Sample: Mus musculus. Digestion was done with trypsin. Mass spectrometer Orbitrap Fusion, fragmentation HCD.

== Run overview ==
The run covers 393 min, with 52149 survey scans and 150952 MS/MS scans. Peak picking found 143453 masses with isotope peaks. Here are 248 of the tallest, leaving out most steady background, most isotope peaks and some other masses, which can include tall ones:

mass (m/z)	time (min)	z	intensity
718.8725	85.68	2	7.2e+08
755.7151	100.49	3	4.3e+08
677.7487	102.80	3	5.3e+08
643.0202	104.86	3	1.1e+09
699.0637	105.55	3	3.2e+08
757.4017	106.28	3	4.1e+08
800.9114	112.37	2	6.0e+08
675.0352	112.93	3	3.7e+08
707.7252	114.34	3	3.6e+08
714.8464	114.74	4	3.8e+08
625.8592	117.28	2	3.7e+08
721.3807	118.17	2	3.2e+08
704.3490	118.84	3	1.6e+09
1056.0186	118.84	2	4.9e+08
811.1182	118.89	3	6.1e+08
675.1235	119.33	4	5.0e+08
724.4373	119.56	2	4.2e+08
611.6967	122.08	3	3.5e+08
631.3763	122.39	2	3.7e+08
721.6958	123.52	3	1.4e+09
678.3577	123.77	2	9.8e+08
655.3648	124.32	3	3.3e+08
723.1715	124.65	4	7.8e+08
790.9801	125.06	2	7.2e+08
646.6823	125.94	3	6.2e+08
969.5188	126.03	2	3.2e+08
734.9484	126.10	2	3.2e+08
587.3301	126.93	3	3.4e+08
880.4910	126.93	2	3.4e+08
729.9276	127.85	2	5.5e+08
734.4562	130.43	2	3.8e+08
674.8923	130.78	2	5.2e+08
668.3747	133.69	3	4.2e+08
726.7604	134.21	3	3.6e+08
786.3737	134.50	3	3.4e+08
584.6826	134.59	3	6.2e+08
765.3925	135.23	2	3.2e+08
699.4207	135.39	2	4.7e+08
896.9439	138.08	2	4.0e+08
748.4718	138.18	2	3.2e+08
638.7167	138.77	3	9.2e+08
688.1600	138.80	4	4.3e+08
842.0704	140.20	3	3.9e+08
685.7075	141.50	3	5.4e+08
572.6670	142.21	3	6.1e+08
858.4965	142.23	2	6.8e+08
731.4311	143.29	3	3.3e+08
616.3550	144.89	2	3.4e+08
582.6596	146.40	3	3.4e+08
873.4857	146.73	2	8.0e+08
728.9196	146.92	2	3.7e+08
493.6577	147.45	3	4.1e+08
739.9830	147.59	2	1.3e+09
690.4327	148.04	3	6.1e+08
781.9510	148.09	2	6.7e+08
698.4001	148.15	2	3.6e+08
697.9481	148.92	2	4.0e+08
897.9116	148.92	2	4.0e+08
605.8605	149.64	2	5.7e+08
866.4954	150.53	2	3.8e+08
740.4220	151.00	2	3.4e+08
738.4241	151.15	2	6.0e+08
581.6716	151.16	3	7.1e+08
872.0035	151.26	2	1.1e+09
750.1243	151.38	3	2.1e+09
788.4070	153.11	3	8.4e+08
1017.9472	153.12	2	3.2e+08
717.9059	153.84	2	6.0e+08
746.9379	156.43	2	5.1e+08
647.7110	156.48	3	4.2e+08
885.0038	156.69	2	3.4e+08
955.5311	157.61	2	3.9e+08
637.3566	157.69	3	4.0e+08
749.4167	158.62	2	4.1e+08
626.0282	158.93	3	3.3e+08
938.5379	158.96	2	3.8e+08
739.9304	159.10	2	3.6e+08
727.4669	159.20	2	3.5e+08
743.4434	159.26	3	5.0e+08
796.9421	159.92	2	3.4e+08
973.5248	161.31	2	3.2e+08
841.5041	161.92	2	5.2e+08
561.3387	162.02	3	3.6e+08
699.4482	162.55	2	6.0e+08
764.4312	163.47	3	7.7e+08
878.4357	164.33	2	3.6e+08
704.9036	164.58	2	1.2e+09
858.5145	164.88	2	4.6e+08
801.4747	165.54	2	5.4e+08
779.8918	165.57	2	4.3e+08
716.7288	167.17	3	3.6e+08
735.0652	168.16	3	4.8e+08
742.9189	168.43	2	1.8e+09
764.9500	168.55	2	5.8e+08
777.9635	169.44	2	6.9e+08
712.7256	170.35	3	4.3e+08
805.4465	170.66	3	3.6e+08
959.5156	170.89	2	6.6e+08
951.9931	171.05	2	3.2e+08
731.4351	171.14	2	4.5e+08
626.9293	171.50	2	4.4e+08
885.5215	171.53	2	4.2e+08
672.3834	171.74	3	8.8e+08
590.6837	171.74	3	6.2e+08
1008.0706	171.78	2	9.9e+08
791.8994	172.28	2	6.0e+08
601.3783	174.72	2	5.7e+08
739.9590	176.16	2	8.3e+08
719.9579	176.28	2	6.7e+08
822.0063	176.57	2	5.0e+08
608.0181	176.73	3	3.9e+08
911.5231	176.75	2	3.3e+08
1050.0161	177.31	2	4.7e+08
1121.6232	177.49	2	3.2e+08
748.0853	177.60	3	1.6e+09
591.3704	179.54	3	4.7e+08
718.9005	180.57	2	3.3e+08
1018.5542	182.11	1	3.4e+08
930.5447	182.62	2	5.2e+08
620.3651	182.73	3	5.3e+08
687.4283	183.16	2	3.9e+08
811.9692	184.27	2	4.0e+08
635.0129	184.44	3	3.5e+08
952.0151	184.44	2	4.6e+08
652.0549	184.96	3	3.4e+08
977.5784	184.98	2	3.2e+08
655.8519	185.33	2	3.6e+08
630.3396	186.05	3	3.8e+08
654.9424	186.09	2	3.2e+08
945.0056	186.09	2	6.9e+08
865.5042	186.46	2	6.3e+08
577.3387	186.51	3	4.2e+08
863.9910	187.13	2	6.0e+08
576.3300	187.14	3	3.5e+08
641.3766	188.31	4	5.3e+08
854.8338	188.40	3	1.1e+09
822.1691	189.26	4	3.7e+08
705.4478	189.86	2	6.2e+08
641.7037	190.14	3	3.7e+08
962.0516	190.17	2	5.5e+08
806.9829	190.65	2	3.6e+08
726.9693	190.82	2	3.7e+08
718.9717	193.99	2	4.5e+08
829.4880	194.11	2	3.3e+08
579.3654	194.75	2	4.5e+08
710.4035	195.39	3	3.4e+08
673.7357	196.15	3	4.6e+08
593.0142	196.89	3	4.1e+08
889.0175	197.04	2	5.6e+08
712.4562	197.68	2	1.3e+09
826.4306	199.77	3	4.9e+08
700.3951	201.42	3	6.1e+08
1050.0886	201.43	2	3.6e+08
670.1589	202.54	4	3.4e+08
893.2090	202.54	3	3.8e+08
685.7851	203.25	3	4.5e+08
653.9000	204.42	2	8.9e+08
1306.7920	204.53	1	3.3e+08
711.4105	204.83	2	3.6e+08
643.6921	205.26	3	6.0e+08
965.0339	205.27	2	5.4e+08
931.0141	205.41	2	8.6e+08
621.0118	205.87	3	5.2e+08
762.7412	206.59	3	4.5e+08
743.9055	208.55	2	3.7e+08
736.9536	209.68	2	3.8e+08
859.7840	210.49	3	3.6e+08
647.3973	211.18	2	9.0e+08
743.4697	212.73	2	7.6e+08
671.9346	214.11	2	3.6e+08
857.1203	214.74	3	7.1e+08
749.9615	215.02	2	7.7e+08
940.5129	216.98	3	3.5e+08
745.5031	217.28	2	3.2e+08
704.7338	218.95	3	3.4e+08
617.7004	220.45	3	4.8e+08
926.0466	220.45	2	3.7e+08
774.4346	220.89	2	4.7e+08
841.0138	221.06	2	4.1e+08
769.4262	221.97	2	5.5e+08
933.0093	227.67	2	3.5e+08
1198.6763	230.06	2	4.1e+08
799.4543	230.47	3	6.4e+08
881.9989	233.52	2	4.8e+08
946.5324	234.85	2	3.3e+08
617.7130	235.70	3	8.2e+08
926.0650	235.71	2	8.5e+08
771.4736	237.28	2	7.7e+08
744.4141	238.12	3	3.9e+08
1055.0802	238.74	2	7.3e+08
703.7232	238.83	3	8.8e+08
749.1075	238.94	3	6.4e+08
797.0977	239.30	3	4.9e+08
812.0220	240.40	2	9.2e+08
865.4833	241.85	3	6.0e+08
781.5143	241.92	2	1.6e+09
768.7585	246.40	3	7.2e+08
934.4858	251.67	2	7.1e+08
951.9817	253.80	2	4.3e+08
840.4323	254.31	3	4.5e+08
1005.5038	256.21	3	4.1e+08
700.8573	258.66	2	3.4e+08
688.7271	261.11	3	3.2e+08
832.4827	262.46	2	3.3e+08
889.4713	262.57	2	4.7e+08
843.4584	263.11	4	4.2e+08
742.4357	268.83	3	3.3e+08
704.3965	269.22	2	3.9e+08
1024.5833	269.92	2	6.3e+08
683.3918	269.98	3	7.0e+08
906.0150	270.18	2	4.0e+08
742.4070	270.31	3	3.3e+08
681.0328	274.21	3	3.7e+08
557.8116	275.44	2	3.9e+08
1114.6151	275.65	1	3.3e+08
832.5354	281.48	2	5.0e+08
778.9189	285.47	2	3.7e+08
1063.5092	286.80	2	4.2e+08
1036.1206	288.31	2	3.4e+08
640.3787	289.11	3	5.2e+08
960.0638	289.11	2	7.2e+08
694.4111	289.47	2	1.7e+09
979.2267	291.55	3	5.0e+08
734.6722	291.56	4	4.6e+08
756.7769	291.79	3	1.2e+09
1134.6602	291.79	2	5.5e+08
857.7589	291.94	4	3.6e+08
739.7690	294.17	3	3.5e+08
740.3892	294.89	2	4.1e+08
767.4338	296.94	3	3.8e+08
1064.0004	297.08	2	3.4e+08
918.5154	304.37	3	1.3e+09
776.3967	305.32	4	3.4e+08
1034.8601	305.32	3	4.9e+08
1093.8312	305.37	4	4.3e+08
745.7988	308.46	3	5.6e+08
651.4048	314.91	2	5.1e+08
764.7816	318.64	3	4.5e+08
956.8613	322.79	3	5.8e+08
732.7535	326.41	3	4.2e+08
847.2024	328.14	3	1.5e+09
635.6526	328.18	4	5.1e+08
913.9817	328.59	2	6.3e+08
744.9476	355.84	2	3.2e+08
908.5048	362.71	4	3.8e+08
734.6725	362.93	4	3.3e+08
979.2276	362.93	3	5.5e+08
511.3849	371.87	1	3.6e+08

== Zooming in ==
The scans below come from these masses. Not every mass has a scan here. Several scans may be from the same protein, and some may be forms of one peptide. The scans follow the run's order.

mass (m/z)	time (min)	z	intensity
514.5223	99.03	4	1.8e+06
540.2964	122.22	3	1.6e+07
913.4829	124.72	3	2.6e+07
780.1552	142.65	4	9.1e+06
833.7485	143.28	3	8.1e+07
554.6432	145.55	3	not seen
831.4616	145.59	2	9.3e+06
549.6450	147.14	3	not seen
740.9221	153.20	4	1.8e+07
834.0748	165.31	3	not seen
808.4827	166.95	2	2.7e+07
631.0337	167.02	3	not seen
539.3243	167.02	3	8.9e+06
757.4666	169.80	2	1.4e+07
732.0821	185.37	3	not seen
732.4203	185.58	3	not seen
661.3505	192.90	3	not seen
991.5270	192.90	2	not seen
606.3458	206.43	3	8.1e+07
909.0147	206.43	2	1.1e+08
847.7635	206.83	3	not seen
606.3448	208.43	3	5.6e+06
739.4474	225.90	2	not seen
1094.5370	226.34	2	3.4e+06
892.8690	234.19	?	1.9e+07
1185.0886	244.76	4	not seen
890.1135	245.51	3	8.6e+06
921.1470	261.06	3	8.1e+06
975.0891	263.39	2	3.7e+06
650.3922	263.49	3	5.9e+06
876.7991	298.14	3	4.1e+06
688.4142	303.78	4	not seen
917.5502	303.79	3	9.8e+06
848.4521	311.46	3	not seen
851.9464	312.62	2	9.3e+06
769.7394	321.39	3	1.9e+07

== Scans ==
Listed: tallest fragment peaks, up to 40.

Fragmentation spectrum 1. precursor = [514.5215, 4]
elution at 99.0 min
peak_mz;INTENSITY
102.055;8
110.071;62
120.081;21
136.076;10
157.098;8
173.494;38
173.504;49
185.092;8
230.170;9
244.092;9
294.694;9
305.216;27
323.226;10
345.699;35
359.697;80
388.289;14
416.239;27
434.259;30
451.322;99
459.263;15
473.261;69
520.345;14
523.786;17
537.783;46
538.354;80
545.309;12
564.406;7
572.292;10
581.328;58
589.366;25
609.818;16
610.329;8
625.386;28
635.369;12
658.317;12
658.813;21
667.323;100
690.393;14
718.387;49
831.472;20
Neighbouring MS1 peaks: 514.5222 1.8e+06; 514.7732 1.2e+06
ID: (+304.21)-EFHLNESGDPSSK(+304.21)
How sure: 0.99
Peak identities: 102.055 -> E immonium, 110.071 -> H immonium, 120.081 -> F immonium, 157.098 -> int(PS-CO), 185.092 -> int(PS), 244.092 -> int(NE), 305.216 -> cleaved tag, 359.697 -> b3^2+, 416.239 -> b4^2+, 434.259 -> b1, 451.322 -> y1, 473.261 -> b5^2+, 520.345 -> y2-H2O, 537.783 -> b6^2+, 538.354 -> y2, 572.292 -> b7-H2O^2+, 581.328 -> b2, 625.386 -> y3, 658.317 -> b9-H2O^2+, 658.813 -> b9-NH3^2+, 667.323 -> b9^2+, 690.393 -> a3, 718.387 -> b3, 831.472 -> b4

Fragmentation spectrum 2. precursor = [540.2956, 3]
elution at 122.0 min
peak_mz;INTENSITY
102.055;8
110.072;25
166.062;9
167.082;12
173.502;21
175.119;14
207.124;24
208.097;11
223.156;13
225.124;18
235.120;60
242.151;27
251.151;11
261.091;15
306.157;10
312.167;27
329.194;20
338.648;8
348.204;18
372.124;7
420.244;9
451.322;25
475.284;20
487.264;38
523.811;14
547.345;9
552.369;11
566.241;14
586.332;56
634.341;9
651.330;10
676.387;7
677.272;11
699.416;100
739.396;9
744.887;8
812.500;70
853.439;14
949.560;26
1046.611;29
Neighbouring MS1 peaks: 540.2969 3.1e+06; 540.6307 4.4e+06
ID: (+304.21)-ELEQQLQEAAR
How sure: 0.50
Peak identities: 102.055 -> E immonium, 175.119 -> y1, 547.345 -> b2, 676.387 -> b3

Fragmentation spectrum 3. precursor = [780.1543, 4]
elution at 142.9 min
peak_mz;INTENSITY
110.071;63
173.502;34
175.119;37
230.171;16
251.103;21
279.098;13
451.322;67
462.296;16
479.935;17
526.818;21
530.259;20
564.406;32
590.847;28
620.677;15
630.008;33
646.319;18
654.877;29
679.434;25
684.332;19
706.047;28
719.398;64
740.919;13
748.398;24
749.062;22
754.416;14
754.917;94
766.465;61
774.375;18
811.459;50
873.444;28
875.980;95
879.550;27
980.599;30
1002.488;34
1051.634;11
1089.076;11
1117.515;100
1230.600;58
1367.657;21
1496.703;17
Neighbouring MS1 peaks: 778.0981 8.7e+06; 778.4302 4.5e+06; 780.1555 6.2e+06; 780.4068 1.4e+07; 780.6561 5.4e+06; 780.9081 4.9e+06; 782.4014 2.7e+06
ID: (+304.21)-GEK(+304.21)EQQEAIEHIDEVQNEIDR
How sure: 0.99
Peak identities: 110.071 -> H immonium, 175.119 -> y1, 462.296 -> b3^2+, 526.818 -> b4^2+, 590.847 -> b5^2+, 630.008 -> b11^3+, 646.319 -> y5, 654.877 -> b6^2+, 684.332 -> y11^2+, 706.047 -> b13^3+, 719.398 -> b7^2+, 749.062 -> b14^3+, 754.917 -> b8^2+, 774.375 -> y6, 811.459 -> b9^2+, 873.444 -> y7, 875.980 -> b10^2+, 1002.488 -> y8, 1117.515 -> y9, 1230.600 -> y10, 1367.657 -> y11, 1496.703 -> y12

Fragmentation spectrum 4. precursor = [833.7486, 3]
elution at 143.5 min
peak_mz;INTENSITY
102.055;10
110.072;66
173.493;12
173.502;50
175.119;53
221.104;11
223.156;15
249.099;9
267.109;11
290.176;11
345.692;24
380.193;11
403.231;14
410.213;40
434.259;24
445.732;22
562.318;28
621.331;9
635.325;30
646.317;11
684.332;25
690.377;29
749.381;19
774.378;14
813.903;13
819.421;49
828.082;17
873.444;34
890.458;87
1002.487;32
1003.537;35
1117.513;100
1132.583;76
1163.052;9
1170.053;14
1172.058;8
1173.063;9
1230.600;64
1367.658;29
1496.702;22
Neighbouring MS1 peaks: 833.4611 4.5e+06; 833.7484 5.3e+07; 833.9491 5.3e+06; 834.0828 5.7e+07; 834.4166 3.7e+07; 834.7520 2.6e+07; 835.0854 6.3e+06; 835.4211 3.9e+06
Against scan 3, this peptide measures about 618.36 Da lighter. The peaks in common include that scan's y6, y7, y8, y9, y10, y11, y11^2+ and y12.
ID: (+304.21)-EQQEAIEHIDEVQNEIDR
How sure: 0.99
Peak identities: 102.055 -> E immonium, 110.072 -> H immonium, 175.119 -> y1, 249.099 -> int(EH-H2O), 267.109 -> int(EH), 380.193 -> int(IEH), 403.231 -> y3, 434.259 -> b1, 562.318 -> b2, 635.325 -> b8^2+, 646.317 -> y5, 684.332 -> y11^2+, 690.377 -> b3, 749.381 -> b10^2+, 774.378 -> y6, 813.903 -> b11^2+, 819.421 -> b4, 828.082 -> prec-NH3^3+, 873.444 -> y7, 890.458 -> b5, 1002.487 -> y8, 1003.537 -> b6, 1117.513 -> y9, 1132.583 -> b7, 1230.600 -> y10, 1367.658 -> y11, 1496.702 -> y12

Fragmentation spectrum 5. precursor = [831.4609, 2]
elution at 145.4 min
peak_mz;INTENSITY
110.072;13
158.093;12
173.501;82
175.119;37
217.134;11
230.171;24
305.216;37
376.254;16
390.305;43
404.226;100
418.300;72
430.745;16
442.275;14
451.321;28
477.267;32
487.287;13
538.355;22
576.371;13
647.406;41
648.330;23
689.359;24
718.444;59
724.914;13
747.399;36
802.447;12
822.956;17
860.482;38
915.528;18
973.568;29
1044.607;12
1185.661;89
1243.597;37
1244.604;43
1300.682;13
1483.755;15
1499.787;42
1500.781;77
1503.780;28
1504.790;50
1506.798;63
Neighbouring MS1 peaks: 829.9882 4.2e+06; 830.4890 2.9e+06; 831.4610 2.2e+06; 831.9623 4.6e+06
ID: (+304.21)-GDGNVLIAVDTAGR
How sure: 0.99
Peak identities: 158.093 -> y1-NH3, 175.119 -> y1, 305.216 -> cleaved tag, 404.226 -> y4, 477.267 -> b2, 648.330 -> b4, 689.359 -> y7, 747.399 -> b5, 802.447 -> y8, 822.956 -> prec-NH3^2+, 860.482 -> b6, 915.528 -> y9, 973.568 -> b7, 1044.607 -> b8, 1185.661 -> y12, 1300.682 -> y13

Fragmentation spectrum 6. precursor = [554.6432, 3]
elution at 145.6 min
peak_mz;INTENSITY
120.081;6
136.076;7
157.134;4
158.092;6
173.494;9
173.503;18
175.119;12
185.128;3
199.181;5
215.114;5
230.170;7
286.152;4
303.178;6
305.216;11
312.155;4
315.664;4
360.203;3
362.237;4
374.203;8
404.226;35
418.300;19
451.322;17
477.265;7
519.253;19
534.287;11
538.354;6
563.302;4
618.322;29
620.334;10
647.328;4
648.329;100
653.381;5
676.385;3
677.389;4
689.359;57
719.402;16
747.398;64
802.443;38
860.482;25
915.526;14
The same neutral mass as scan 5, at another charge and at about the same time. Shared peaks include scan 5's b4, b5, b6, y1, y4, y7, y8 and y9.
ID: (+304.21)-GDGNVLIAVDTAGR
How sure: 0.99
Peak identities: 157.134 -> int(IA-CO), 158.092 -> y1-NH3, 175.119 -> y1, 185.128 -> int(IA), 215.114 -> y2-NH3, 286.152 -> y3-NH3, 303.178 -> y3, 305.216 -> cleaved tag, 362.237 -> b1, 404.226 -> y4, 477.265 -> b2, 519.253 -> y5, 534.287 -> b3, 618.322 -> y6, 620.334 -> a4, 648.329 -> b4, 689.359 -> y7, 719.402 -> a5, 747.398 -> b5, 802.443 -> y8, 860.482 -> b6, 915.526 -> y9

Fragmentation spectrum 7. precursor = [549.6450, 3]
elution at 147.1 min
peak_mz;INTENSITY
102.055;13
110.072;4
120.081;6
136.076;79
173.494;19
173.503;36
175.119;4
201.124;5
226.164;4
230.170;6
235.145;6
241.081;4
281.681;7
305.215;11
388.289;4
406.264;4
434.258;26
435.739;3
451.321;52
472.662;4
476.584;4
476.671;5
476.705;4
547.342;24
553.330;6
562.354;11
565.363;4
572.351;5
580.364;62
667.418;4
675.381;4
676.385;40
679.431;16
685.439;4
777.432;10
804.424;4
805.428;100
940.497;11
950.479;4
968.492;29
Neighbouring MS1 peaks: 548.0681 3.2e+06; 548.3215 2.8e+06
ID: (+304.21)-ELEEYVEK(+304.21)
How sure: 0.99
Peak identities: 102.055 -> E immonium, 136.076 -> Y immonium, 226.164 -> y1^2+, 281.681 -> y2-H2O^2+, 305.215 -> cleaved tag, 406.264 -> a1, 434.258 -> b1, 451.321 -> y1, 547.342 -> b2, 562.354 -> y2-H2O, 580.364 -> y2, 676.385 -> b3, 679.431 -> y3, 777.432 -> a4, 805.428 -> b4, 940.497 -> a5, 950.479 -> b5-H2O, 968.492 -> b5

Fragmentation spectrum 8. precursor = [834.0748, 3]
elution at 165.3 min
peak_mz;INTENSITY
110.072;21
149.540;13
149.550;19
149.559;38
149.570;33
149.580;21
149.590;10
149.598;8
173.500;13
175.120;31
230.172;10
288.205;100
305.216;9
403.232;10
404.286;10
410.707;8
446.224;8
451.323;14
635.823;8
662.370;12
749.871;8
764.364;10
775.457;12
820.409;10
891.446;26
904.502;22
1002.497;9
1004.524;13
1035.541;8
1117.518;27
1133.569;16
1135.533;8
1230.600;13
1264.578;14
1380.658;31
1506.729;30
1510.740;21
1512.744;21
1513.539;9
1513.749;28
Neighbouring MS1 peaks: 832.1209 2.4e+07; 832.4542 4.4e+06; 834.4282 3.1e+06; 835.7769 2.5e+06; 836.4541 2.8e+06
ID: (+304.21)-EQ(+0.98)QEAIEHIDEVQNEIDR
How sure: 0.50
Alternatives: (+304.21)-EQQ(+0.98)EAIEHIDEVQNEIDR [0.45]
Localization is not certain.
Peak identities (best match): 110.072 -> H immonium, 175.120 -> y1, 305.216 -> cleaved tag, 403.232 -> y3, 635.823 -> b8^2+, 749.871 -> b10^2+, 820.409 -> b4, 891.446 -> b5, 1002.497 -> y8, 1004.524 -> b6, 1117.518 -> y9, 1133.569 -> b7, 1230.600 -> y10

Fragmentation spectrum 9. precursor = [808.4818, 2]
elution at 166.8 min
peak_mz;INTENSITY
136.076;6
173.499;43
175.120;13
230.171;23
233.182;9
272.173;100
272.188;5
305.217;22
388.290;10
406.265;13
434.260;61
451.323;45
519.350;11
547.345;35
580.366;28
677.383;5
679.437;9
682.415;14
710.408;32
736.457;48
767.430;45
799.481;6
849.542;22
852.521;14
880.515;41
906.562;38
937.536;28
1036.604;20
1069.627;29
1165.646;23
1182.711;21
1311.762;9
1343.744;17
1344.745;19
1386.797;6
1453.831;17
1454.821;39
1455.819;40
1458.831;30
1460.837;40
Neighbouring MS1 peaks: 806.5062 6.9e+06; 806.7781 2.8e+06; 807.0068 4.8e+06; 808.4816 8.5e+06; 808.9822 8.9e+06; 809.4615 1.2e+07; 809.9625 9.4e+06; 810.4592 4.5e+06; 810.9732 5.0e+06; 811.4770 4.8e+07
ID: (+304.21)-ELYGIGVEK(+304.21)
How sure: 0.99
Peak identities: 136.076 -> Y immonium, 305.217 -> cleaved tag, 406.265 -> a1, 434.260 -> b1, 451.323 -> y1, 519.350 -> a2, 547.345 -> b2, 580.366 -> y2, 679.437 -> y3, 682.415 -> a3, 710.408 -> b3, 736.457 -> y4, 767.430 -> b4, 799.481 -> prec-H2O^2+, 849.542 -> y5, 852.521 -> a5, 880.515 -> b5, 906.562 -> y6, 937.536 -> b6, 1036.604 -> b7, 1069.627 -> y7, 1165.646 -> b8, 1182.711 -> y8

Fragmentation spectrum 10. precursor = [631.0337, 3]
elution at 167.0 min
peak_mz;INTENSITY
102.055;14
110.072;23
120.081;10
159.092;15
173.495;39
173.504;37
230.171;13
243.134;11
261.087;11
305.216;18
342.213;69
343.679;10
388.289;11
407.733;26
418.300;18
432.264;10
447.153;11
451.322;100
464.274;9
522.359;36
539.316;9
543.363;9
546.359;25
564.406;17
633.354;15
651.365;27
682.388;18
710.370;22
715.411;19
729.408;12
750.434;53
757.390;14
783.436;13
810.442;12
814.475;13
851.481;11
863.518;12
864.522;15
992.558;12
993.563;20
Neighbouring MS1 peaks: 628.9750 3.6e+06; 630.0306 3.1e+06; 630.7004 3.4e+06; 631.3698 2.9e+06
ID: (+304.21)-LQHMILADDVK(+304.21)
How sure: 0.90
Peak identities: 110.072 -> H immonium, 305.216 -> cleaved tag, 342.213 -> b3^2+, 407.733 -> b4^2+, 418.300 -> b1, 451.322 -> y1, 464.274 -> b5^2+, 546.359 -> b2, 851.481 -> y5
Probable co-eluting peptide: (+304.21)-TASSVIELTC(+57.02)AK(+304.21)/3 at m/z 630.03, with 522.359 -> y2, 651.365 -> b4, 682.388 -> y3, 750.434 -> b5, 783.436 -> y4, 863.518 -> b6, 992.558 -> b7

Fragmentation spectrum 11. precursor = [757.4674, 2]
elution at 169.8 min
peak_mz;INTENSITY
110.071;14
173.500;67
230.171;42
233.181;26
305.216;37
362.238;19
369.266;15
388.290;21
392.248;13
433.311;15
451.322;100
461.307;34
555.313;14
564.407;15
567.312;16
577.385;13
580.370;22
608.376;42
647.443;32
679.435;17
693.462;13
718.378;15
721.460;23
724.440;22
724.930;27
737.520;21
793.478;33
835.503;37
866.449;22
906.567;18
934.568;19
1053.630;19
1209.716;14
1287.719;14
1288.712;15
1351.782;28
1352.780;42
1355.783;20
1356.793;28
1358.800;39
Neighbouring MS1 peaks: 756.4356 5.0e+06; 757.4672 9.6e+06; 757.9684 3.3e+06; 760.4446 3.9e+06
ID: (+304.21)-GVFINVEK(+304.21)
How sure: 0.99
Peak identities: 305.216 -> cleaved tag, 362.238 -> b1, 433.311 -> a2, 451.322 -> y1, 461.307 -> b2, 580.370 -> y2, 608.376 -> b3, 679.435 -> y3, 693.462 -> a4, 721.460 -> b4, 793.478 -> y4, 835.503 -> b5, 906.567 -> y5, 934.568 -> b6, 1053.630 -> y6

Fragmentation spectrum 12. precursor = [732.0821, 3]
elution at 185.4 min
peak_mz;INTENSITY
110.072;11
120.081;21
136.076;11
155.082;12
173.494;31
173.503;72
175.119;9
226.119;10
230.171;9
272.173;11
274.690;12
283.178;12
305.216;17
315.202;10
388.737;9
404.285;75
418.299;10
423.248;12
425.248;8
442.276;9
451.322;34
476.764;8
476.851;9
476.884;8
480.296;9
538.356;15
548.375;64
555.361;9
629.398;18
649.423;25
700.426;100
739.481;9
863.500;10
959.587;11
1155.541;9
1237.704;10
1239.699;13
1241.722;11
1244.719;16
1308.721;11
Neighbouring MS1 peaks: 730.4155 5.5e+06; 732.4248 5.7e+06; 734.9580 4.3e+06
ID: (+304.21)-VPQFSVGESPGGVTPK(+304.21)
How sure: 0.90
Peak identities: 120.081 -> F immonium, 274.690 -> y2^2+, 305.216 -> cleaved tag, 404.285 -> b1, 451.322 -> y1, 480.296 -> y7^2+, 548.375 -> y2, 629.398 -> b3, 649.423 -> y3, 863.500 -> b5, 959.587 -> y7

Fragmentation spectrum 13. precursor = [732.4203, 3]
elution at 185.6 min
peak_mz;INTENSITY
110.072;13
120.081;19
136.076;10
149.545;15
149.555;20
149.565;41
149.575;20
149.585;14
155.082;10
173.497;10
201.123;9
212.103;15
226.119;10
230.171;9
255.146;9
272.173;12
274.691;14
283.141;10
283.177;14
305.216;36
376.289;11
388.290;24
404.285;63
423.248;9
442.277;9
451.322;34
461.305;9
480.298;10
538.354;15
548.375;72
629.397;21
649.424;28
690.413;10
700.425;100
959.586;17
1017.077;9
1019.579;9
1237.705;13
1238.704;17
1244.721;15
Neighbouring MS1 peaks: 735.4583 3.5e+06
ID: (+304.21)-VPQFSVGESPGGVTPK(+304.21) via the M+1 peak
How sure: 0.90
Peak identities: 120.081 -> F immonium, 212.103 -> int(PGG), 274.691 -> y2^2+, 305.216 -> cleaved tag, 376.289 -> a1, 404.285 -> b1, 451.322 -> y1, 480.298 -> y7^2+, 548.375 -> y2, 629.397 -> b3, 649.424 -> y3, 959.586 -> y7, 1019.579 -> b7

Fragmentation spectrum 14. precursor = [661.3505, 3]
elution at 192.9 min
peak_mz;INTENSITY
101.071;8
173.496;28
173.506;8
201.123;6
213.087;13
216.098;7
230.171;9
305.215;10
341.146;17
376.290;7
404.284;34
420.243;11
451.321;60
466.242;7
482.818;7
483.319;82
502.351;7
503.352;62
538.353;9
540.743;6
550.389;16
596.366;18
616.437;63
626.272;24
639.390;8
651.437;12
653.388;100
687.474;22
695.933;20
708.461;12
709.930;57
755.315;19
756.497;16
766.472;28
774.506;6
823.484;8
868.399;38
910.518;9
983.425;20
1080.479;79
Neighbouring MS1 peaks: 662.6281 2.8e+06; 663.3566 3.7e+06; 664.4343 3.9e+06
ID: (+304.21)-VVLASQPDLEC(+57.02)GFSR
How sure: 0.99
Peak identities: 101.071 -> Q immonium, 213.087 -> int(PD), 216.098 -> int(SQ), 305.215 -> cleaved tag, 341.146 -> int(QPD), 376.290 -> a1, 404.284 -> b1, 466.242 -> y4, 503.352 -> b2, 540.743 -> y9^2+, 616.437 -> b3, 626.272 -> y5, 687.474 -> b4, 755.315 -> y6, 756.497 -> b5-H2O, 774.506 -> b5, 868.399 -> y7, 983.425 -> y8, 1080.479 -> y9

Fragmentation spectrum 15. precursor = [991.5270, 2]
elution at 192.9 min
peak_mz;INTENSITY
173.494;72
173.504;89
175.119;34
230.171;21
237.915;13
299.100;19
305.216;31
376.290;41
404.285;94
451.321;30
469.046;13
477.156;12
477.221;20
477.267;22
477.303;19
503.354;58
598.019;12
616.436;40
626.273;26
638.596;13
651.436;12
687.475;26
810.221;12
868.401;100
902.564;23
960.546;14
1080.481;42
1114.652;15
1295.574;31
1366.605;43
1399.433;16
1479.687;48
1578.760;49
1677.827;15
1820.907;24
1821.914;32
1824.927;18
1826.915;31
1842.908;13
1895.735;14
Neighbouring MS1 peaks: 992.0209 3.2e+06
Same neutral mass as scan 14, in a different charge state and at about the same time. Recurring here: that scan's b1, b2, b3, b4, y5, y7 and y9.
ID: (+304.21)-VVLASQPDLEC(+57.02)GFSR
How sure: 0.90
Peak identities: 175.119 -> y1, 305.216 -> cleaved tag, 376.290 -> a1, 404.285 -> b1, 503.354 -> b2, 616.436 -> b3, 626.273 -> y5, 687.475 -> b4, 868.401 -> y7, 902.564 -> b6, 1080.481 -> y9, 1114.652 -> b8, 1295.574 -> y11, 1366.605 -> y12, 1479.687 -> y13, 1578.760 -> y14

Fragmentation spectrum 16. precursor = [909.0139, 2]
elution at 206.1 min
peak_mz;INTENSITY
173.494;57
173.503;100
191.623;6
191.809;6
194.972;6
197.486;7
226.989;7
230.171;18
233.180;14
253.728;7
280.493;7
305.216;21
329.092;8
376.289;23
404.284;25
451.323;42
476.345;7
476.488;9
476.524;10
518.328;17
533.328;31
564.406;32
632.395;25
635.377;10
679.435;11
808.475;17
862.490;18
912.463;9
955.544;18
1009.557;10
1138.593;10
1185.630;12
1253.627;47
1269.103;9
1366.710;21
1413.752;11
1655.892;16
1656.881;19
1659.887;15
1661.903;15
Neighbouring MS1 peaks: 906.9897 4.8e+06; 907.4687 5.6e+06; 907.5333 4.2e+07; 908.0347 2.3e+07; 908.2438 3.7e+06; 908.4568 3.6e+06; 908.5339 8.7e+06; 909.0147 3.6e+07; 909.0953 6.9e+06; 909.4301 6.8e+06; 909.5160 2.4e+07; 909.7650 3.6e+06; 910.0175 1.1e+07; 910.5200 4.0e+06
ID: (+304.21)-VEVTEFEDIK(+304.21)
How sure: 0.99
Peak identities: 305.216 -> cleaved tag, 376.289 -> a1, 404.284 -> b1, 451.323 -> y1, 533.328 -> b2, 564.406 -> y2, 632.395 -> b3, 679.435 -> y3, 808.475 -> y4, 862.490 -> b5, 955.544 -> y5, 1009.557 -> b6, 1138.593 -> b7, 1185.630 -> y7, 1253.627 -> b8, 1366.710 -> b9, 1413.752 -> y9

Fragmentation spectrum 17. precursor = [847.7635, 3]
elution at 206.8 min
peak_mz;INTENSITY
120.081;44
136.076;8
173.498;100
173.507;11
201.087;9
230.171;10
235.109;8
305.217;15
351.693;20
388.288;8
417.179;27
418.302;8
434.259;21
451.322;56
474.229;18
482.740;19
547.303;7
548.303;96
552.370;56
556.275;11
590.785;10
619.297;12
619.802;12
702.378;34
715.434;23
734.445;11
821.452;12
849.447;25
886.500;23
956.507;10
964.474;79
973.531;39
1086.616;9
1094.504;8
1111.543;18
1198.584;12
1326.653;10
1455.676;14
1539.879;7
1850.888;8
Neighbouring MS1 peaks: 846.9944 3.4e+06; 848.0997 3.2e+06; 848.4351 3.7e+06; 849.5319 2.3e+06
ID: (+304.21)-ENPGFDFSGAEISGNYTK(+304.21)
How sure: 0.99
Peak identities: 120.081 -> F immonium, 136.076 -> Y immonium, 201.087 -> int(AE), 235.109 -> int(FS), 305.217 -> cleaved tag, 417.179 -> int(PGFD), 434.259 -> b1, 451.322 -> y1, 548.303 -> b2, 552.370 -> y2, 702.378 -> b4, 715.434 -> y3, 821.452 -> a5, 849.447 -> b5, 886.500 -> y5, 956.507 -> y6-NH3, 964.474 -> b6, 973.531 -> y6, 1086.616 -> y7, 1111.543 -> b7, 1198.584 -> b8, 1455.676 -> b11

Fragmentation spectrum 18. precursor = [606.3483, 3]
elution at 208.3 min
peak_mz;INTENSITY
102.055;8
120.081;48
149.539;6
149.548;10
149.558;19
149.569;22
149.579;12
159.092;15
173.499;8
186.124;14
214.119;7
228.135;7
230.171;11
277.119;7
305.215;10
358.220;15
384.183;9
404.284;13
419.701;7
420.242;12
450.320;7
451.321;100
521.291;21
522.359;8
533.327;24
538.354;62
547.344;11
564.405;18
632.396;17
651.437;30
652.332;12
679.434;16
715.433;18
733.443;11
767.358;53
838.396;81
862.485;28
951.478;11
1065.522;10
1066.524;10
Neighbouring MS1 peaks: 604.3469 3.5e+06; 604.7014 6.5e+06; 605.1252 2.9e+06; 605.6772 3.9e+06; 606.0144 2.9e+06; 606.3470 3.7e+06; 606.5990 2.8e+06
The same neutral mass as scan 16, at another charge, but 2 min later. Shared peaks include scan 16's b1, b2, b3, b5, y1, y2 and y3.
ID: (+304.21)-VEVTEFEDIK(+304.21)
How sure: 0.99
Peak identities: 102.055 -> E immonium, 120.081 -> F immonium, 305.215 -> cleaved tag, 404.284 -> b1, 451.321 -> y1, 533.327 -> b2, 564.405 -> y2, 632.396 -> b3, 679.434 -> y3, 715.433 -> b4-H2O, 733.443 -> b4, 862.485 -> b5
Probable co-eluting peptide: (+304.21)-DTMDAINVLSK(+304.21)/3 at m/z 605.68, with 521.291 -> b2, 538.354 -> y2, 651.437 -> y3, 652.332 -> b3, 767.358 -> b4, 838.396 -> b5, 951.478 -> b6, 1065.522 -> b7

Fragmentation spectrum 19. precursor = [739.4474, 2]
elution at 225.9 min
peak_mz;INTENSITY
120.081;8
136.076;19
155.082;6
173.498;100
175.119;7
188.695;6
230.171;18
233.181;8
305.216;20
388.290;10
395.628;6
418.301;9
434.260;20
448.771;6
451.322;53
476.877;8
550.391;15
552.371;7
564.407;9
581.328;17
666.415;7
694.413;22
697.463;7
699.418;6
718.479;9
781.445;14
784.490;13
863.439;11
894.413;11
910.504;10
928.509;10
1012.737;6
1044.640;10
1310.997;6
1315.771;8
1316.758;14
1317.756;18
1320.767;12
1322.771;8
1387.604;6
ID: (+304.21)-EFISFVK(+304.21)
How sure: 0.99
Peak identities: 120.081 -> F immonium, 305.216 -> cleaved tag, 434.260 -> b1, 451.322 -> y1, 550.391 -> y2, 581.328 -> b2, 666.415 -> a3, 694.413 -> b3, 697.463 -> y3, 781.445 -> b4, 784.490 -> y4, 910.504 -> b5-H2O, 928.509 -> b5, 1044.640 -> y6

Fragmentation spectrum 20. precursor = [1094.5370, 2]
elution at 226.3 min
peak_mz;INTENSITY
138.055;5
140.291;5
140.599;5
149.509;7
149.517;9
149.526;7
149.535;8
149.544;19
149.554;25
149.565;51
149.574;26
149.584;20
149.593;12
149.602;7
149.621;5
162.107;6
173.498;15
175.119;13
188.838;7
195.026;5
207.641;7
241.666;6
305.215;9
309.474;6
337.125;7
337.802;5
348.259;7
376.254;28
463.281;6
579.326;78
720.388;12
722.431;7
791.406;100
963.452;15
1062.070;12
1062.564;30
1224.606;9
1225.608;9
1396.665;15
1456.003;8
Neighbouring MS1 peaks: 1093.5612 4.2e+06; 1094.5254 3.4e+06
ID: (+304.21)-ASQEFLEDGDPDGLFSR via the M+1 peak
How sure: 0.85
Peak identities: 175.119 -> y1, 305.215 -> cleaved tag, 348.259 -> a1, 376.254 -> b1, 463.281 -> b2, 579.326 -> y5, 720.388 -> b4, 791.406 -> y7, 963.452 -> y9, 1224.606 -> b8, 1225.608 -> b8 13C, 1396.665 -> b10

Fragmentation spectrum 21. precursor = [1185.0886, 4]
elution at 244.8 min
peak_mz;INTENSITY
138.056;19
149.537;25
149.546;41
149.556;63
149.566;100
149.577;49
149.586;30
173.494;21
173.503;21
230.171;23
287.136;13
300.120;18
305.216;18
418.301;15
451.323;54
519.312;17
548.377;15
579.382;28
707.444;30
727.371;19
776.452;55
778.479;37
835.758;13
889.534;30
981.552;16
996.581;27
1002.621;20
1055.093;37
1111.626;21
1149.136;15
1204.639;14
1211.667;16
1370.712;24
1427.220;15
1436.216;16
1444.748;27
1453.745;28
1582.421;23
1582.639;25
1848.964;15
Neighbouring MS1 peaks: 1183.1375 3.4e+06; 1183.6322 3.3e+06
ID: (+304.21)-VDTGVILEEGELK(+304.21)DDGEDSEMQVDAPSDSSAMAQQK(+304.21) via the M+1 peak
How sure: 0.90
Peak identities: 300.120 -> int(PSD), 305.216 -> cleaved tag, 451.323 -> y1, 519.312 -> b2, 579.382 -> y2, 707.444 -> y3, 727.371 -> y11^2+, 776.452 -> b5, 778.479 -> y4, 889.534 -> b6, 996.581 -> b13^2+, 1002.621 -> b7, 1204.639 -> b17^2+, 1453.745 -> y11

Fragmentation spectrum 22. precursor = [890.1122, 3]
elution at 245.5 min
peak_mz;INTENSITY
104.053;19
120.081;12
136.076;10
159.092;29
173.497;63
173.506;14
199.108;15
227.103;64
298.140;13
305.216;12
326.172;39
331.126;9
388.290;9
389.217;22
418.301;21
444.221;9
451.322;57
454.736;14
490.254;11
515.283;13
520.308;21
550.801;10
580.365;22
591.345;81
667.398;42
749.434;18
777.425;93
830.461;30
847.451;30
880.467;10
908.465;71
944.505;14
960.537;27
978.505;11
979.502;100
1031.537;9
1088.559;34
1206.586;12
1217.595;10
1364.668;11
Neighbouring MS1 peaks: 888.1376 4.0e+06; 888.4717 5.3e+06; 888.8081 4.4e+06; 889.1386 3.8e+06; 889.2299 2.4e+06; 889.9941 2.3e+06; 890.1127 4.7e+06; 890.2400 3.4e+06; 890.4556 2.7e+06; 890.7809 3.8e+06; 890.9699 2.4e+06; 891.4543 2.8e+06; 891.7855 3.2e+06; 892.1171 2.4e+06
ID: (+304.21)-GSAAWMAPEVFEGSNYSEK(+304.21)
How sure: 0.99
Peak identities: 104.053 -> M immonium, 120.081 -> F immonium, 136.076 -> Y immonium, 159.092 -> W immonium, 199.108 -> int(PE-CO), 227.103 -> int(PE), 298.140 -> int(APE), 305.216 -> cleaved tag, 326.172 -> int(PEV), 451.322 -> y1, 520.308 -> b3, 580.365 -> y2, 591.345 -> b4, 667.398 -> y3, 749.434 -> a5, 777.425 -> b5, 830.461 -> y4, 880.467 -> a6, 908.465 -> b6, 944.505 -> y5, 979.502 -> b7, 1031.537 -> y6, 1088.559 -> y7, 1217.595 -> y8, 1364.668 -> y9

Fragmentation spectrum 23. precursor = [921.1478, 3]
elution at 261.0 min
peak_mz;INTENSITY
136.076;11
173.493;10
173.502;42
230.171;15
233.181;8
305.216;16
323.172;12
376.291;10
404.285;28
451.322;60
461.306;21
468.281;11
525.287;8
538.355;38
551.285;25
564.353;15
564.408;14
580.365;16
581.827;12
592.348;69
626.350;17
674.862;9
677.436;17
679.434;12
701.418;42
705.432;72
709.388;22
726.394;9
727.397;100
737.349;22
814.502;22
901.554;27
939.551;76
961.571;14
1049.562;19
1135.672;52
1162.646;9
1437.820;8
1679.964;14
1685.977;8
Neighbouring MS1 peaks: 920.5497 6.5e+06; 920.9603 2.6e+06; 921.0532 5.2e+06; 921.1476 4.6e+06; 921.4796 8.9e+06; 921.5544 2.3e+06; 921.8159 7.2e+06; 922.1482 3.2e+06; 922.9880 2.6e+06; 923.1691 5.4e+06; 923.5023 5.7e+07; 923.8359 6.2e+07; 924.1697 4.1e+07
ID: (+304.21)-C(+57.02)MATESVDGELLGC(+57.02)NAAILK(+304.21) via the M+1 peak
How sure: 0.55
Alternatives: (+304.21)-RREAVC(+57.02)IVLSDDTC(+57.02)SDEK(+304.21) [0.05]
The evidence is split between these peptides.
Peak identities (best match): 305.216 -> cleaved tag, 451.322 -> y1, 564.408 -> y2

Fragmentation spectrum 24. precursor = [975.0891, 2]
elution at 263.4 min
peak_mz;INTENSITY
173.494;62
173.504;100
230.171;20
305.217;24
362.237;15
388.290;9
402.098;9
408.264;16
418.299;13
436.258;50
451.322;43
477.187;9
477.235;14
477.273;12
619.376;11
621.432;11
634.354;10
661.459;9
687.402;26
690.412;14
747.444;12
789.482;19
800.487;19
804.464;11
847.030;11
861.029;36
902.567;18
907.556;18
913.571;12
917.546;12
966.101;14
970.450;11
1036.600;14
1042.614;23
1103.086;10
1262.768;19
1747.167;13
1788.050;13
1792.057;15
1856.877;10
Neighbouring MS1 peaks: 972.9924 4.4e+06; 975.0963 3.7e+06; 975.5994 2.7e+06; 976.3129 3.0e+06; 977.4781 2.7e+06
ID: (+304.21)-GPLDLIETGQGLK(+304.21)
How sure: 0.90
Peak identities: 305.217 -> cleaved tag, 362.237 -> b1, 451.322 -> y1, 621.432 -> y3, 687.402 -> b4, 789.482 -> y5-NH3, 800.487 -> b5, 907.556 -> y6, 913.571 -> b6, 1036.600 -> y7, 1042.614 -> b7, 1262.768 -> y9
Probable co-eluting peptide: (+304.21)-LGGSAVISLEGK(+304.21)PL/2 at m/z 975.11, with 619.376 -> b4, 661.459 -> y3, 690.412 -> b5, 902.567 -> b7

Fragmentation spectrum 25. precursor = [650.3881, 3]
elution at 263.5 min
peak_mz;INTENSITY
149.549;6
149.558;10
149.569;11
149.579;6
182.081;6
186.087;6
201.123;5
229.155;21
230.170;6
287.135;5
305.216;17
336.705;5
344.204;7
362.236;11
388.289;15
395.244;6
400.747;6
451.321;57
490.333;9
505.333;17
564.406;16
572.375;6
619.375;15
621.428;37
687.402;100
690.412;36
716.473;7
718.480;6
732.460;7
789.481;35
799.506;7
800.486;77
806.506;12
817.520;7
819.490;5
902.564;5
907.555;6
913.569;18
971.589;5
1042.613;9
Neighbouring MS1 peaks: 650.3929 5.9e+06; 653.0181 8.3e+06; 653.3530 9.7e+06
The same neutral mass as scan 24, in a different charge state and at about the same time. The peaks in common include that scan's b1, b4, b5, b6, b7, y1, y3 and y6.
ID: (+304.21)-GPLDLIETGQGLK(+304.21)
How sure: 0.99
Peak identities: 186.087 -> int(GQ), 287.135 -> int(TGQ), 305.216 -> cleaved tag, 362.236 -> b1, 395.244 -> y5-NH3^2+, 451.321 -> y1, 564.406 -> y2, 572.375 -> b3, 621.428 -> y3, 687.402 -> b4, 732.460 -> y4-NH3, 789.481 -> y5-NH3, 800.486 -> b5, 806.506 -> y5, 907.555 -> y6, 913.569 -> b6, 1042.613 -> b7
Probable co-eluting peptide: (+304.21)-LGGSAVISLEGK(+304.21)PL/3 at m/z 650.40, with 229.155 -> y2, 619.375 -> b4, 690.412 -> b5, 718.480 -> y4, 902.564 -> b7

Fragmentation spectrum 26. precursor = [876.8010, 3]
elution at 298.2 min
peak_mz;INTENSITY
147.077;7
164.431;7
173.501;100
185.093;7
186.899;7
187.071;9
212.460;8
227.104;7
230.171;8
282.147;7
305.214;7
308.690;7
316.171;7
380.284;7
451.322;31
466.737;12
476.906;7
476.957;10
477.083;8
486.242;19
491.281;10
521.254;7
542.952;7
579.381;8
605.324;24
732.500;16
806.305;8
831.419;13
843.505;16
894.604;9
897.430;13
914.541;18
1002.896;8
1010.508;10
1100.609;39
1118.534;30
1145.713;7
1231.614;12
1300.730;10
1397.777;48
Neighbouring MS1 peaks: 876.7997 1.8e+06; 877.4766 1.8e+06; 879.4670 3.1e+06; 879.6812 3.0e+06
ID: (+304.21)-ADGGPETGELPSIGEATAALALAGR
How sure: 0.90
Peak identities: 305.214 -> cleaved tag, 491.281 -> b2, 605.324 -> b4, 831.419 -> b6, 843.505 -> y9, 914.541 -> y10, 1100.609 -> y12, 1118.534 -> b9, 1231.614 -> b10, 1300.730 -> y14, 1397.777 -> y15

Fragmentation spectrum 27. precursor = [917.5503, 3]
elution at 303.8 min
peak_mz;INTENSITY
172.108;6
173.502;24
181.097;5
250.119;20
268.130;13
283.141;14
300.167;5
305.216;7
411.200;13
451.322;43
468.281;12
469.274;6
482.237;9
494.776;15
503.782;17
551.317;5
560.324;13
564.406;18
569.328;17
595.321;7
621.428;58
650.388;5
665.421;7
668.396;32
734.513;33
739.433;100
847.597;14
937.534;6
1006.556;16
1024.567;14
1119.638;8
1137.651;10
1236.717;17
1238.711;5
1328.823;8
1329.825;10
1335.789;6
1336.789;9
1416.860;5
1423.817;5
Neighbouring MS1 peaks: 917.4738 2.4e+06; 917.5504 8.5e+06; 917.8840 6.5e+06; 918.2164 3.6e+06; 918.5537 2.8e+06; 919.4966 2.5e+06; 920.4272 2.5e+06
ID: (+304.21)-YTVAPTSLVVSPGQQALLGLK(+304.21)
How sure: 0.99
Peak identities: 283.141 -> int(PGQ), 305.216 -> cleaved tag, 411.200 -> int(PGQQ), 451.322 -> y1, 468.281 -> b1, 482.237 -> int(PGQQA), 551.317 -> b2-H2O, 564.406 -> y2, 569.328 -> b2, 595.321 -> int(PGQQAL), 621.428 -> y3, 650.388 -> b3-H2O, 668.396 -> b3, 734.513 -> y4, 739.433 -> b4, 847.597 -> y5, 937.534 -> b6, 1006.556 -> b7-H2O, 1024.567 -> b7, 1119.638 -> b8-H2O, 1137.651 -> b8, 1236.717 -> b9, 1328.823 -> y10, 1329.825 -> y10 13C, 1335.789 -> b10, 1336.789 -> b10 13C

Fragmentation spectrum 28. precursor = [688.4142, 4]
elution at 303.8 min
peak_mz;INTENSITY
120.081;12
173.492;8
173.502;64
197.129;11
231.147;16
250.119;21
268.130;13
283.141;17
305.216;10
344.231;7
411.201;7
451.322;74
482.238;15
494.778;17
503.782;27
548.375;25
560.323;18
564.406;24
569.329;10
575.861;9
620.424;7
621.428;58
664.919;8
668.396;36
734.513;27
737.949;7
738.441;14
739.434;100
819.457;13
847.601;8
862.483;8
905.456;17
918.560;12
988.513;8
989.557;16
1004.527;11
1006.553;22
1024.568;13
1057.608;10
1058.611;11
The same neutral mass as scan 27, at another charge and at about the same time. Recurring here: scan 27's b3, b4, b7, y1, y2, y3, y4 and y5.
ID: (+304.21)-YTVAPTSLVVSPGQQALLGLK(+304.21)
How sure: 0.99
Peak identities: 283.141 -> int(PGQ), 305.216 -> cleaved tag, 411.201 -> int(PGQQ), 451.322 -> y1, 482.238 -> int(PGQQA), 564.406 -> y2, 569.329 -> b2, 621.428 -> y3, 664.919 -> y10^2+, 668.396 -> b3, 734.513 -> y4, 739.434 -> b4, 847.601 -> y5, 1006.553 -> b7-H2O, 1024.568 -> b7

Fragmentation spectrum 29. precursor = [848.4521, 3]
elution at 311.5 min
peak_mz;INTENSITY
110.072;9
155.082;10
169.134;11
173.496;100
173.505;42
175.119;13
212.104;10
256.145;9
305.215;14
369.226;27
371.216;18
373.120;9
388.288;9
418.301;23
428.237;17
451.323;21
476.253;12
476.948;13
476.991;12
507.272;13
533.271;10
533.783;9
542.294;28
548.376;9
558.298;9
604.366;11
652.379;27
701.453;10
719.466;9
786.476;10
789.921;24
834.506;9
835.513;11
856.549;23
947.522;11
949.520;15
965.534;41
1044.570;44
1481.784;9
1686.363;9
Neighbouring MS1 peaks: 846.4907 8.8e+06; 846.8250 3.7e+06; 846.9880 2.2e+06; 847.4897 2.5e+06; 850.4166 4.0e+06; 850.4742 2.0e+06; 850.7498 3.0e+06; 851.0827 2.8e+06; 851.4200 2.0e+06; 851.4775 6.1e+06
ID: (+304.21)-LSLTMDPPGPWPVTLTPSSSR
How sure: 0.90
Peak identities: 175.119 -> y1, 305.215 -> cleaved tag, 418.301 -> b1, 533.271 -> y5, 701.453 -> b4-H2O, 719.466 -> b4, 789.921 -> y15^2+, 947.522 -> y9, 965.534 -> b6, 1044.570 -> y10, 1481.784 -> y14

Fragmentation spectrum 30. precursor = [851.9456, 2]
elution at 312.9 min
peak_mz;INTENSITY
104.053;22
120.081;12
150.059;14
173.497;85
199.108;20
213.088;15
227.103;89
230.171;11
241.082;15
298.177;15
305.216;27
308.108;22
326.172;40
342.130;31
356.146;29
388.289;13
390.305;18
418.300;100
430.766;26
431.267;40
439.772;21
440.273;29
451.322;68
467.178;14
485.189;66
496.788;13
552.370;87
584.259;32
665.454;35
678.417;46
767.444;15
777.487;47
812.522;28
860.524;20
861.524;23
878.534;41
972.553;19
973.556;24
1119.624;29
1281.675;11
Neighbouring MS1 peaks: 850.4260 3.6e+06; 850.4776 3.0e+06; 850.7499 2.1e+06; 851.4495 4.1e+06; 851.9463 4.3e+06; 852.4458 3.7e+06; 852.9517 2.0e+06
ID: (+42.01)-TDPEVFC(+57.02)FITK(+304.21)
How sure: 0.90
Peak identities: 120.081 -> F immonium, 241.082 -> b2-H2O, 305.216 -> cleaved tag, 326.172 -> int(PEV), 342.130 -> int(DPE), 356.146 -> b3, 451.322 -> y1, 467.178 -> b4-H2O, 485.189 -> b4, 552.370 -> y2, 584.259 -> b5, 665.454 -> y3, 812.522 -> y4, 972.553 -> y5, 1119.624 -> y6

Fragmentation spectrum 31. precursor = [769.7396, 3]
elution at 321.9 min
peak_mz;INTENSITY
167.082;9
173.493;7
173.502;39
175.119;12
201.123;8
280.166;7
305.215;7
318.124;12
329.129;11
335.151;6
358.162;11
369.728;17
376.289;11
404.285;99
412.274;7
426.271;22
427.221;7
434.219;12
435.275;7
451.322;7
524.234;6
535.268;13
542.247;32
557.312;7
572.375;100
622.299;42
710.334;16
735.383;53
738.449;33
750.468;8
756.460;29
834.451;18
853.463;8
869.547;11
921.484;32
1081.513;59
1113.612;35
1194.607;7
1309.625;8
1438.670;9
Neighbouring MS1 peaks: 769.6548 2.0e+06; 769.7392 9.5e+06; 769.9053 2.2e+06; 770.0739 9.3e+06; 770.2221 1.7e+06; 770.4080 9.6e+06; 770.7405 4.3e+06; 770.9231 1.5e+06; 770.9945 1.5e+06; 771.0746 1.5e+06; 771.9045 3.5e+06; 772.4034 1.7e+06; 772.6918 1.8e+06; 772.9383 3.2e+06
ID: (+304.21)-VPAPSIEDIC(+57.02)SVLSTVC(+57.02)R
How sure: 0.99
Peak identities: 175.119 -> y1, 201.123 -> int(SI), 305.215 -> cleaved tag, 318.124 -> y2-NH3, 335.151 -> y2, 358.162 -> int(IED), 376.289 -> a1, 404.285 -> b1, 427.221 -> int(PSIE), 434.219 -> y3, 535.268 -> y4, 542.247 -> int(PSIED), 572.375 -> b3, 622.299 -> y5, 735.383 -> y6, 738.449 -> b5-H2O, 756.460 -> b5, 834.451 -> y7, 869.547 -> b6, 921.484 -> y8, 1081.513 -> y9, 1113.612 -> b8, 1194.607 -> y10, 1309.625 -> y11, 1438.670 -> y12

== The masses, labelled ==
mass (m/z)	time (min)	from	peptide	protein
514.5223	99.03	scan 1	(+304.21)-EFHLNESGDPSSK(+304.21)	Set
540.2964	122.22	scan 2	(+304.21)-ELEQQLQEAAR (uncertain)	Phldb1, if the peptide is right
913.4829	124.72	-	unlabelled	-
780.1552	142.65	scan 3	(+304.21)-GEK(+304.21)EQQEAIEHIDEVQNEIDR	Set
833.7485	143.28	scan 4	(+304.21)-EQQEAIEHIDEVQNEIDR	Set
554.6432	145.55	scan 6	(+304.21)-GDGNVLIAVDTAGR	Cpsf2
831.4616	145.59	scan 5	(+304.21)-GDGNVLIAVDTAGR	Cpsf2
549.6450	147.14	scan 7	(+304.21)-ELEEYVEK(+304.21)	Cpsf2
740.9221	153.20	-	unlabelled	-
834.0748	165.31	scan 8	(+304.21)-EQ(+0.98)QEAIEHIDEVQNEIDR (site uncertain)	Set
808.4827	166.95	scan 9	(+304.21)-ELYGIGVEK(+304.21)	Rfc3
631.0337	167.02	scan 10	(+304.21)-LQHMILADDVK(+304.21)	Nanp
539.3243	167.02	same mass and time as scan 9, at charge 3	(+304.21)-ELYGIGVEK(+304.21)	Rfc3
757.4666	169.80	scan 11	(+304.21)-GVFINVEK(+304.21)	Exoc1
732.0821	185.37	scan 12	(+304.21)-VPQFSVGESPGGVTPK(+304.21)	Gtse1
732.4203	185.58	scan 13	(+304.21)-VPQFSVGESPGGVTPK(+304.21) via the M+1 peak	Gtse1
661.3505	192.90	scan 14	(+304.21)-VVLASQPDLEC(+57.02)GFSR	Cpsf2
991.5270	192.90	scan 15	(+304.21)-VVLASQPDLEC(+57.02)GFSR	Cpsf2
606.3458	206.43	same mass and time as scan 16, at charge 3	(+304.21)-VEVTEFEDIK(+304.21)	Set
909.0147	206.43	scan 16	(+304.21)-VEVTEFEDIK(+304.21)	Set
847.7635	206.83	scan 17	(+304.21)-ENPGFDFSGAEISGNYTK(+304.21)	Nudcd2
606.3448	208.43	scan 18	(+304.21)-VEVTEFEDIK(+304.21)	Set
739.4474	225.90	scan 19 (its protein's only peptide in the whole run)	(+304.21)-EFISFVK(+304.21)	Npc1 (rests on one peptide)
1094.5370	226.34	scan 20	(+304.21)-ASQEFLEDGDPDGLFSR via the M+1 peak	Zc3hav1
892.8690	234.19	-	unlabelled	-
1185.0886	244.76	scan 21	(+304.21)-VDTGVILEEGELK(+304.21)DDGEDSEMQVDAPSDSSAMAQQK(+304.21) via the M+1 peak	Cpsf2
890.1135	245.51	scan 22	(+304.21)-GSAAWMAPEVFEGSNYSEK(+304.21)	Map3k7
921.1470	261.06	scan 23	(+304.21)-C(+57.02)MATESVDGELLGC(+57.02)NAAILK(+304.21) via the M+1 peak (uncertain)	Ehmt2 (or a close relative), if the peptide is right
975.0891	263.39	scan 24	(+304.21)-GPLDLIETGQGLK(+304.21)	Phldb1
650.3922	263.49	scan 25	(+304.21)-GPLDLIETGQGLK(+304.21)	Phldb1
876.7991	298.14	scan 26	(+304.21)-ADGGPETGELPSIGEATAALALAGR	Phldb1
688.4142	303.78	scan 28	(+304.21)-YTVAPTSLVVSPGQQALLGLK(+304.21)	Tmem209
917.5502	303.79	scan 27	(+304.21)-YTVAPTSLVVSPGQQALLGLK(+304.21)	Tmem209
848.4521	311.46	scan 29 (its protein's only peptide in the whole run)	(+304.21)-LSLTMDPPGPWPVTLTPSSSR	Rgl3 (rests on one peptide)
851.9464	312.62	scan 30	(+42.01)-TDPEVFC(+57.02)FITK(+304.21)	Zc3hav1
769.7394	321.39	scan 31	(+304.21)-VPAPSIEDIC(+57.02)SVLSTVC(+57.02)R	Rfc3

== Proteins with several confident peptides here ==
- Scans 1, 3, 4, 8, 16 and 18: 4 peptides of Protein SET (Set, Q9EQU5). These scans cover residues 36-56, 122-131 and 154-166 of its 289 residues.
- Scans 5, 6, 7, 14, 15 and 21: 4 peptides of Cleavage and polyadenylation specificity factor subunit 2 (Cpsf2, O35218). These scans cover residues 229-242, 325-339, 391-398 and 642-677 of its 782 residues.
- Scans 9 and 31: 2 peptides of Replication factor C subunit 3 (Rfc3, Q8R323). These scans cover residues 58-66 and 184-201 of its 356 residues.
- Scans 20 and 30: 2 peptides of Zinc finger CCCH-type antiviral protein 1 (Zc3hav1, Q3UPF5). These scans cover residues 2-12 and 323-339 of its 946 residues.
- Scans 24, 25 and 26: 2 peptides of Pleckstrin homology-like domain family B member 1 (Phldb1, Q6PDH0). These scans cover residues 22-34 and 629-653 of its 1371 residues. Scan 2 may belong here too.